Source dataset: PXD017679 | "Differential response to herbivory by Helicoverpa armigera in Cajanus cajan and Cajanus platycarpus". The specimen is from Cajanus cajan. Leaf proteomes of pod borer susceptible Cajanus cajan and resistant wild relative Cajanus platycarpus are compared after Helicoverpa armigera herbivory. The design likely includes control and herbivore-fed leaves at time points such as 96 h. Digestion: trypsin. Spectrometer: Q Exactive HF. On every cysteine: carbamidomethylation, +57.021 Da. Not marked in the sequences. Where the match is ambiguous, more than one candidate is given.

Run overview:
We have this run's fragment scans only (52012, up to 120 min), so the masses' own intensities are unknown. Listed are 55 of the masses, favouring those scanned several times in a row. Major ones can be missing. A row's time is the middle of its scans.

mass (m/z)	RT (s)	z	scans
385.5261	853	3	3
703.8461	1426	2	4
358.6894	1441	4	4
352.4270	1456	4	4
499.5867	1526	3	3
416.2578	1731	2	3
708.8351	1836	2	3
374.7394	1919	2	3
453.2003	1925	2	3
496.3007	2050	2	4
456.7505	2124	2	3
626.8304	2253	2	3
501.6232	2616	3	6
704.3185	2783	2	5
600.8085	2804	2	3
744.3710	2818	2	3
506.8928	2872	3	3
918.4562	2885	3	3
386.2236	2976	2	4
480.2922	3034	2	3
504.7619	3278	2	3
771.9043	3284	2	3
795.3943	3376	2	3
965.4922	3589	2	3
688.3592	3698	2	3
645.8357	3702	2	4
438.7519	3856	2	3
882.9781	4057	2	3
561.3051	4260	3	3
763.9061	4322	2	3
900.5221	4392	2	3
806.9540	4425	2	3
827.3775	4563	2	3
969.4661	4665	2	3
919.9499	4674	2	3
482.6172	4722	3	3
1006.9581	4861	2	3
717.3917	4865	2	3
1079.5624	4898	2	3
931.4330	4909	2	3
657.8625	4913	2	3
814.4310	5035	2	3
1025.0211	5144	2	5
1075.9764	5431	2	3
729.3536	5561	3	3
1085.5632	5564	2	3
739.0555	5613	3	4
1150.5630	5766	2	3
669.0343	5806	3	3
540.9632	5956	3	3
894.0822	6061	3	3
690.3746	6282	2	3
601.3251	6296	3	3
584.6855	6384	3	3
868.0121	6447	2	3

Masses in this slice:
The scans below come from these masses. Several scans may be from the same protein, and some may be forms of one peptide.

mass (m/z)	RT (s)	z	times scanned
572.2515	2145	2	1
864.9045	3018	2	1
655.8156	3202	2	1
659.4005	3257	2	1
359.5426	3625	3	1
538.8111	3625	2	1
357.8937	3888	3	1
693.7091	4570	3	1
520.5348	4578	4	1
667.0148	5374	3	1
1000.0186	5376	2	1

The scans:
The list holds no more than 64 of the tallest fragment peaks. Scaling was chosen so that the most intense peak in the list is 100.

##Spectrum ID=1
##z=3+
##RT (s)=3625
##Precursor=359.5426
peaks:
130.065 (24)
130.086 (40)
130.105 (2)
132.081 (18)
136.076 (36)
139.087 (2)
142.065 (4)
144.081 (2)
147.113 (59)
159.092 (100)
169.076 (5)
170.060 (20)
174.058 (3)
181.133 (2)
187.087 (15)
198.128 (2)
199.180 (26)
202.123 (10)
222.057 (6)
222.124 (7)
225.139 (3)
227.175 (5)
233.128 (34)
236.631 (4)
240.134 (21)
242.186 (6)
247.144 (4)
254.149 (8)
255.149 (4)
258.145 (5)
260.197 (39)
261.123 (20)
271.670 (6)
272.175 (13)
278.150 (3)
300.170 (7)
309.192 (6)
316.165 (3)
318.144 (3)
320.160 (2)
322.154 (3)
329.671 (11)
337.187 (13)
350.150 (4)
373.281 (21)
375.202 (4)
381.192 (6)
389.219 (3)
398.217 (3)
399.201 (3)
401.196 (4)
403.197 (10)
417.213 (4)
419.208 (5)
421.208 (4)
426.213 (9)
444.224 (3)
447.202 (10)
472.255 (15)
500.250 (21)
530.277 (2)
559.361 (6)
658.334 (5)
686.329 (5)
Peptide matches:
1) EKPYWILK | low
2) EKPYWIIK | low
Peak labels under the best match: 130.086 -> y1-NH3, 136.076 -> imm. Y, 147.113 -> y1, 159.092 -> imm. W, 199.180 -> int. IL-CO, 227.175 -> int. IL, 233.128 -> int. PY-CO, 240.134 -> b2-H2O, 242.186 -> y2-H2O, 258.145 -> b2, 260.197 -> y2, 261.123 -> int. PY, 271.670 -> y4-NH3++, 272.175 -> int. WI-CO, 300.170 -> int. WI, 322.154 -> int. YW-CO, 337.187 -> b3-H2O, 350.150 -> int. YW, 373.281 -> y3, 389.219 -> int. KPY, 447.202 -> int. PYW, 500.250 -> b4-H2O, 559.361 -> y4, 686.329 -> b5-H2O

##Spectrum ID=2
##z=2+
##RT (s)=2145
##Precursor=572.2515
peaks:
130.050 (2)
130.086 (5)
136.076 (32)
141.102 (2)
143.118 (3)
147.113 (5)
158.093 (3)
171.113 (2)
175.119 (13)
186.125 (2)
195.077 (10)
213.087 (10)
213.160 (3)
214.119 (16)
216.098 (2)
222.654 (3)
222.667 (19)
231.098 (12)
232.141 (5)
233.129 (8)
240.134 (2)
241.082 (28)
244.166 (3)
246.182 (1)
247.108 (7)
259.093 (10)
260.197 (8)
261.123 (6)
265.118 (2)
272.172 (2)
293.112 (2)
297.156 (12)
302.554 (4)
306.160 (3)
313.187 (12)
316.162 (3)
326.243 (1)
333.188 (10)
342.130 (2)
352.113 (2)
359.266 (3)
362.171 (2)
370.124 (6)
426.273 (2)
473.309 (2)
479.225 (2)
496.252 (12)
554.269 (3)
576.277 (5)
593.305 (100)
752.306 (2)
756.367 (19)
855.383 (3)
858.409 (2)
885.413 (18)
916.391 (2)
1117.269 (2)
Peptide matches:
1) EEEYPYTGR | high
Peak labels: 136.076 -> imm. Y, 158.093 -> y1-NH3, 175.119 -> y1, 231.098 -> a2, 232.141 -> y2, 233.129 -> int. YP-CO, 241.082 -> b2-H2O, 247.108 -> int. YT-H2O, 259.093 -> b2, 261.123 -> int. YP, 265.118 -> int. YT, 293.112 -> int. EY, 297.156 -> y5++, 316.162 -> y3-NH3, 333.188 -> y3, 362.171 -> int. PYT, 370.124 -> b3-H2O, 479.225 -> y4-NH3, 496.252 -> y4, 576.277 -> y5-NH3, 593.305 -> y5, 756.367 -> y6, 885.413 -> y7

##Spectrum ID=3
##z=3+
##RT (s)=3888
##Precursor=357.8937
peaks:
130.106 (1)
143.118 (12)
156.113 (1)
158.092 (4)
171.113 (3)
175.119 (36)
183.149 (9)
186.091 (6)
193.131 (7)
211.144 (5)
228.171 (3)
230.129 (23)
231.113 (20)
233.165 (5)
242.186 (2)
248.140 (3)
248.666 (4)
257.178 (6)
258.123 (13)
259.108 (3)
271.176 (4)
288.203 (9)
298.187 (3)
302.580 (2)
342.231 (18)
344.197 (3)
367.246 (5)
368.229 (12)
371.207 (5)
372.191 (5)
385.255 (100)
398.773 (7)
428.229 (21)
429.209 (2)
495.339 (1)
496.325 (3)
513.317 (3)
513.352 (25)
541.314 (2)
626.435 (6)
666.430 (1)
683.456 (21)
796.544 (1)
Peptide matches:
1) QFLGLKPLR | high
Peak labels: 143.118 -> int. LG-CO, 158.092 -> y1-NH3, 171.113 -> int. LG, 175.119 -> y1, 183.149 -> int. PL-CO, 193.131 -> y3++, 211.144 -> int. PL, 242.186 -> int. LK, 248.140 -> a2, 248.666 -> y4-NH3++, 257.178 -> y4++, 258.123 -> b2-H2O, 259.108 -> b2-NH3, 271.176 -> y2-NH3, 288.203 -> y2, 342.231 -> y6++, 367.246 -> y3-H2O, 368.229 -> y3-NH3, 371.207 -> b3-H2O, 372.191 -> b3-NH3, 385.255 -> y3, 398.773 -> y7++, 428.229 -> b4-H2O, 429.209 -> b4-NH3, 495.339 -> y4-H2O, 496.325 -> y4-NH3, 513.352 -> y4, 541.314 -> b5-H2O, 626.435 -> y5, 666.430 -> y6-NH3, 683.456 -> y6, 796.544 -> y7

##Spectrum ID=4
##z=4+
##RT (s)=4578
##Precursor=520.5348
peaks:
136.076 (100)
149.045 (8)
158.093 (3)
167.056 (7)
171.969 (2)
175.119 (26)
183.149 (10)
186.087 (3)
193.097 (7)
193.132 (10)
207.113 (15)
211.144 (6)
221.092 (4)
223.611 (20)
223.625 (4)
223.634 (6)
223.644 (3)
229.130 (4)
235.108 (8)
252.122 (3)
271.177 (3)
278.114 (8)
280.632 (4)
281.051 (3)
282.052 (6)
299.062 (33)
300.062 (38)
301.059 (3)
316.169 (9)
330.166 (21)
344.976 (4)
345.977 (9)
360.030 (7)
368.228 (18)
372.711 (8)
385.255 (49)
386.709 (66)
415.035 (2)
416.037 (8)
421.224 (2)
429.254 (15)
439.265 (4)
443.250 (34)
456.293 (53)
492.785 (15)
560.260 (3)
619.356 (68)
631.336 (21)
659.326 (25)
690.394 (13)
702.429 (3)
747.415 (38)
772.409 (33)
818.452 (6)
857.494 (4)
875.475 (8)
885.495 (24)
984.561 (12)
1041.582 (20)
Peptide matches:
1) HLDHGVLLVGYGAGAYAPIR | high
Peak labels: 136.076 -> imm. Y, 158.093 -> y1-NH3, 175.119 -> y1, 183.149 -> int. PI-CO, 186.087 -> int. GAG, 193.097 -> int. GY-CO, 193.132 -> y3++, 207.113 -> int. AY-CO, 211.144 -> int. PI, 221.092 -> int. GY, 235.108 -> int. AY, 252.122 -> b4++, 271.177 -> y2-NH3, 278.114 -> int. GYG, 280.632 -> b5++, 330.166 -> b6++, 368.228 -> y3-NH3, 385.255 -> y3, 386.709 -> b7++, 421.224 -> b12+++, 439.265 -> y4-NH3, 443.250 -> b8++, 456.293 -> y4, 492.785 -> b9++, 560.260 -> b5, 619.356 -> y5, 631.336 -> b12++, 659.326 -> b6, 690.394 -> y6, 747.415 -> y7, 772.409 -> b7, 818.452 -> y8, 857.494 -> a8, 875.475 -> y9, 885.495 -> b8, 984.561 -> b9, 1041.582 -> b10

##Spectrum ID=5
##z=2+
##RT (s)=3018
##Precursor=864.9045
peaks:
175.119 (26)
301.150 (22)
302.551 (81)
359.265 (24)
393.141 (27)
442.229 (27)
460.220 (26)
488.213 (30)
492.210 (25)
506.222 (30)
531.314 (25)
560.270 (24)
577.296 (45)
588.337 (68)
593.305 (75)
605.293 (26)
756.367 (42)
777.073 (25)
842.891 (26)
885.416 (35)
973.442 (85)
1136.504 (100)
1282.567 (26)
Relative to scan 2, this peptide measures about 585.31 Da heavier. Shared peaks include that scan's y1, y5, y6 and y7.
Peptide matches:
1) AGGLMREEEYPYTGR | fairly high
Peak labels: 175.119 -> y1, 593.305 -> y5, 756.367 -> y6, 885.416 -> y7, 973.442 -> b9, 1136.504 -> b10, 1282.567 -> y10-NH3

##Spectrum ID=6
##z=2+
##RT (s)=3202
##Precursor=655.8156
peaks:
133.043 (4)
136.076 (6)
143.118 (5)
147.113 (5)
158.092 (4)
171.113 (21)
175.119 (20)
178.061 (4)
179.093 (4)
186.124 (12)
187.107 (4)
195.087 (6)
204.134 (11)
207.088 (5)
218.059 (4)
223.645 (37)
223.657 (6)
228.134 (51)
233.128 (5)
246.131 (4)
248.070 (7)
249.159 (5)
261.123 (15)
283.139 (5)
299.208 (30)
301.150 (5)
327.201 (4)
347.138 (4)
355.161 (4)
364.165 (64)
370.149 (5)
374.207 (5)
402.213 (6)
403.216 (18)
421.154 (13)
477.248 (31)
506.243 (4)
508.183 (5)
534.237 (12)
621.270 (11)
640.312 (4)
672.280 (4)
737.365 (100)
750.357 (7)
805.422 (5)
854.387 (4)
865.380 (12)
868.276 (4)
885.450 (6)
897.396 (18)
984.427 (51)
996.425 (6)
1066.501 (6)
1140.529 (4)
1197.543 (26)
Peptide matches:
1) IGGVSCPYICGK | high
Peak labels: 133.043 -> imm. C(cam), 136.076 -> imm. Y, 143.118 -> a2, 147.113 -> y1, 171.113 -> b2, 186.124 -> y2-H2O, 187.107 -> y2-NH3, 204.134 -> y2, 218.059 -> int. CG, 228.134 -> b3, 233.128 -> int. PY-CO, 248.070 -> int. SC, 261.123 -> int. PY, 299.208 -> a4, 301.150 -> int. GGVS, 327.201 -> b4, 347.138 -> y3-NH3, 364.165 -> y3, 374.207 -> int. PYI, 421.154 -> int. CPY, 477.248 -> y4, 508.183 -> int. SCPY, 534.237 -> int. CPYI, 640.312 -> y5, 737.365 -> y6, 897.396 -> y7, 984.427 -> y8, 1197.543 -> y11

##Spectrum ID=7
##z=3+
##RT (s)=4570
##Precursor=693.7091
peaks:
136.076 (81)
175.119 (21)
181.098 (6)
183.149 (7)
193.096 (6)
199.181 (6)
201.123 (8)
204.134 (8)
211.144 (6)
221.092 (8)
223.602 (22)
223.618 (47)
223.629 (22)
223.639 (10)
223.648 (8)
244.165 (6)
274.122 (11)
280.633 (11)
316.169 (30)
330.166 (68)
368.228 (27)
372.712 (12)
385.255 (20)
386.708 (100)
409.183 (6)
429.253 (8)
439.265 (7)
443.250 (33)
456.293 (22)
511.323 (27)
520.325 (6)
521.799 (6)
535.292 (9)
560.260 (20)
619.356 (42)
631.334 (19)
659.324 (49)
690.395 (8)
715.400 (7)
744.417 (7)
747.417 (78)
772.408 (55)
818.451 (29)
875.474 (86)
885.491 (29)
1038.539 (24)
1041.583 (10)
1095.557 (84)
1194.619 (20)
The same neutral mass as scan 4, at another charge and at about the same time. The peaks in common include that scan's y1, y3, y4, y5, y6, y7, y8 and y9.
Peptide matches:
1) HLDHGVLLVGYGAGAYAPIR | high
Peak labels: 136.076 -> imm. Y, 175.119 -> y1, 183.149 -> int. PI-CO, 193.096 -> int. GY-CO, 211.144 -> int. PI, 221.092 -> int. GY, 280.633 -> b5++, 330.166 -> b6++, 368.228 -> y3-NH3, 385.255 -> y3, 386.708 -> b7++, 409.183 -> int. DHGV, 439.265 -> y4-NH3, 443.250 -> b8++, 456.293 -> y4, 560.260 -> b5, 619.356 -> y5, 631.334 -> b12++, 659.324 -> b6, 690.395 -> y6, 744.417 -> a7, 747.417 -> y7, 772.408 -> b7, 818.451 -> y8, 875.474 -> y9, 885.491 -> b8, 1038.539 -> y10, 1041.583 -> b10, 1095.557 -> y11, 1194.619 -> y12

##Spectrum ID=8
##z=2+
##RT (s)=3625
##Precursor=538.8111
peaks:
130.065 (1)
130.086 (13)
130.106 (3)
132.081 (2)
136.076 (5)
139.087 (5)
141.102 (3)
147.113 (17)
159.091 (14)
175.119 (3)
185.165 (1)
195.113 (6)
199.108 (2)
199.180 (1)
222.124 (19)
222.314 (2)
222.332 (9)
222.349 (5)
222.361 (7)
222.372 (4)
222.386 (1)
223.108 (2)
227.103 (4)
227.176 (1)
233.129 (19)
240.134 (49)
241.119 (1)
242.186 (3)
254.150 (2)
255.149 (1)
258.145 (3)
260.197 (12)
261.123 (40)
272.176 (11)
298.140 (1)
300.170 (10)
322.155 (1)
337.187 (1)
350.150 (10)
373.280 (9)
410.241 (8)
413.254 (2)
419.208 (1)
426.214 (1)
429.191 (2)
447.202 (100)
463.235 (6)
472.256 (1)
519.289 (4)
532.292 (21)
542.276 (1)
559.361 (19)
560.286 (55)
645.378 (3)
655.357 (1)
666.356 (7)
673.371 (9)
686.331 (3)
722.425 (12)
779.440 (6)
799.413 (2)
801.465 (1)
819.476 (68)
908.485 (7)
Peptide matches:
1) EKPYWILK | low
2) EKPYWIIK | low
Peak labels under the best match: 130.086 -> y1-NH3, 136.076 -> imm. Y, 147.113 -> y1, 159.091 -> imm. W, 240.134 -> b2-H2O, 241.119 -> b2-NH3, 242.186 -> y2-H2O, 258.145 -> b2, 260.197 -> y2, 337.187 -> b3-H2O, 373.280 -> y3, 410.241 -> y6++, 413.254 -> int. WIL, 447.202 -> int. PYW, 463.235 -> int. YWI, 559.361 -> y4, 560.286 -> int. PYWI, 673.371 -> int. PYWIL, 686.331 -> b5-H2O, 722.425 -> y5, 799.413 -> b6-H2O, 819.476 -> y6

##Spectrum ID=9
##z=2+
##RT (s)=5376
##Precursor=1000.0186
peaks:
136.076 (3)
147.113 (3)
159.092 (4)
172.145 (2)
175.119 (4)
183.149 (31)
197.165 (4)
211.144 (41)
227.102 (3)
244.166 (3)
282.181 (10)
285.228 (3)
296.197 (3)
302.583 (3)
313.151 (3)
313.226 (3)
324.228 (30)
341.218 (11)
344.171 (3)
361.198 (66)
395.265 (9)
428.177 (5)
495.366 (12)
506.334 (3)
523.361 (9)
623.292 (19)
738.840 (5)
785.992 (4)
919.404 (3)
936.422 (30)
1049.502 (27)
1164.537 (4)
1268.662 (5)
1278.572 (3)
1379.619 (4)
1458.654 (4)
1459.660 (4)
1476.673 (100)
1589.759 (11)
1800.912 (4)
Peptide matches:
1) KAPILPTNDLPTDFDWR | high
Peak labels: 159.092 -> imm. W, 172.145 -> a2, 175.119 -> y1, 183.149 -> int. PI-CO, 211.144 -> int. PI, 282.181 -> int. API, 313.151 -> int. PTN, 324.228 -> int. PIL, 344.171 -> y2-NH3, 361.198 -> y2, 395.265 -> int. APIL, 428.177 -> int. PTND, 495.366 -> a5, 506.334 -> b5-NH3, 523.361 -> b5, 623.292 -> y4, 738.840 -> y12++, 936.422 -> y7, 1049.502 -> y8, 1164.537 -> y9, 1278.572 -> y10, 1379.619 -> y11, 1458.654 -> y12-H2O, 1459.660 -> y12-NH3, 1476.673 -> y12, 1589.759 -> y13

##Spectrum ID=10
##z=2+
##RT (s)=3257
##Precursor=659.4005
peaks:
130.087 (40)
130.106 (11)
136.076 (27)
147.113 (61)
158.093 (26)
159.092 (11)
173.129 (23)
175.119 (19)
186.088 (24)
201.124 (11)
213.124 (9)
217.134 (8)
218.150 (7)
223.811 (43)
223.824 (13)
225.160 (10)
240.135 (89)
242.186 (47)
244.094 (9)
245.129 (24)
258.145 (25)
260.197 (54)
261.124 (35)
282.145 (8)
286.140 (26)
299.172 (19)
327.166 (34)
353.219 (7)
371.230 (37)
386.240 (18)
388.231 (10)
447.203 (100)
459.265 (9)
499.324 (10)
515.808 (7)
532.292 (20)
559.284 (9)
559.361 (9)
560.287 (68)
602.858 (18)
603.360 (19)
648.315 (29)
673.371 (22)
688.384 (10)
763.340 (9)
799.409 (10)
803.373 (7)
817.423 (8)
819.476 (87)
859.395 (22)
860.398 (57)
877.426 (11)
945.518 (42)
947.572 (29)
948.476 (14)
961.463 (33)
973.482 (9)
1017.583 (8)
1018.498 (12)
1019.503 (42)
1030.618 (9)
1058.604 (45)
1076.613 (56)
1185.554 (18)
Peptide matches:
1) LKEKPYWIIK | high
Peak labels: 130.087 -> y1-NH3, 136.076 -> imm. Y, 147.113 -> y1, 159.092 -> imm. W, 225.160 -> b2-NH3, 242.186 -> b2, 260.197 -> y2, 353.219 -> b3-H2O, 371.230 -> b3, 386.240 -> int. KEK, 447.203 -> int. PYW, 499.324 -> b4, 559.361 -> y4, 560.287 -> int. PYWI, 602.858 -> y9++, 603.360 -> y9++ M+1, 673.371 -> int. PYWII, 819.476 -> y6, 945.518 -> b7, 947.572 -> y7, 1058.604 -> b8, 1076.613 -> y8

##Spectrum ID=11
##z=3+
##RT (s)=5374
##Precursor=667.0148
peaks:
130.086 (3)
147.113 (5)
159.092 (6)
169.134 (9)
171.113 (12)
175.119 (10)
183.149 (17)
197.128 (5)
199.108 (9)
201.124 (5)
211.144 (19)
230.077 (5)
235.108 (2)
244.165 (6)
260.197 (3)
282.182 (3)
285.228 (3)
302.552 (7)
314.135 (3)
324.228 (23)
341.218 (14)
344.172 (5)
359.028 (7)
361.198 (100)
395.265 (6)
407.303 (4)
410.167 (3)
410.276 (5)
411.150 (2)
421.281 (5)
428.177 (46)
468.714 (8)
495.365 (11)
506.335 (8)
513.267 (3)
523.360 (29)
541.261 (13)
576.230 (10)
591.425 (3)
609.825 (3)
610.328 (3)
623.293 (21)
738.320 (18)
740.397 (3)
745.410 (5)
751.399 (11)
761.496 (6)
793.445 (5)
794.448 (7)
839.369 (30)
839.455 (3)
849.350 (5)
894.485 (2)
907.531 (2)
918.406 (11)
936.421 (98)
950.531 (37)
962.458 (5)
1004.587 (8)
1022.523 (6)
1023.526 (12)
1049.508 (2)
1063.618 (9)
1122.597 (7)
The same neutral mass as scan 9, in a different charge state and at about the same time. Recurring here: that scan's b5, y1, y2, y4, y7 and y8.
Peptide matches:
1) KAPILPTNDLPTDFDWR | high
Peak labels: 159.092 -> imm. W, 171.113 -> int. PT-CO, 175.119 -> y1, 183.149 -> int. PI-CO, 197.128 -> b4-NH3++, 199.108 -> int. PT, 211.144 -> int. PI, 230.077 -> int. ND, 282.182 -> int. API, 314.135 -> int. PTD, 324.228 -> int. PIL, 344.172 -> y2-NH3, 361.198 -> y2, 395.265 -> int. APIL, 410.276 -> b4, 421.281 -> int. PILP, 428.177 -> int. PTND, 468.714 -> y7++, 495.365 -> a5, 506.335 -> b5-NH3, 523.360 -> b5, 541.261 -> int. PTNDL, 576.230 -> int. PTDFD, 623.293 -> y4, 738.320 -> y5, 839.369 -> y6, 918.406 -> y7-H2O, 936.421 -> y7, 950.531 -> b9, 1049.508 -> y8, 1063.618 -> b10

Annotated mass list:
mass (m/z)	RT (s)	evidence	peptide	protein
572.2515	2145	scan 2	EEEYPYTGR	Cysteine proteinase RD19a (A0A151RQM7)
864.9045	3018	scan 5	AGGLMREEEYPYTGR	Cysteine proteinase RD19a (A0A151RQM7)
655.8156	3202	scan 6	IGGVSCPYICGK	Cysteine proteinase RD19a (A0A151RQM7)
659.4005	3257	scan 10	LKEKPYWIIK	Cysteine proteinase RD19a (A0A151RQM7)
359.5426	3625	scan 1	EKPYWILK (I or L uncertain)	Cysteine proteinase RD19a (A0A151RQM7)
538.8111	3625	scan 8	EKPYWILK (I or L uncertain)	Cysteine proteinase RD19a (A0A151RQM7)
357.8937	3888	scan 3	QFLGLKPLR	Cysteine proteinase RD19a (A0A151RQM7)
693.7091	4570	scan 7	HLDHGVLLVGYGAGAYAPIR	Cysteine proteinase RD19a (A0A151RQM7)
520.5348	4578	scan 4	HLDHGVLLVGYGAGAYAPIR	Cysteine proteinase RD19a (A0A151RQM7)
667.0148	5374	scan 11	KAPILPTNDLPTDFDWR	Cysteine proteinase RD19a (A0A151RQM7)
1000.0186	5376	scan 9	KAPILPTNDLPTDFDWR	Cysteine proteinase RD19a (A0A151RQM7)

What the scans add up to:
- Scans 1, 2, 3, 4, 5, 6, 7, 8, 9, 10 and 11: 8 peptides of Cysteine proteinase RD19a (KK1_033661, A0A151RQM7). These scans cover residues 110-118, 125-141, 220-234 and 286-327 of its 366 residues.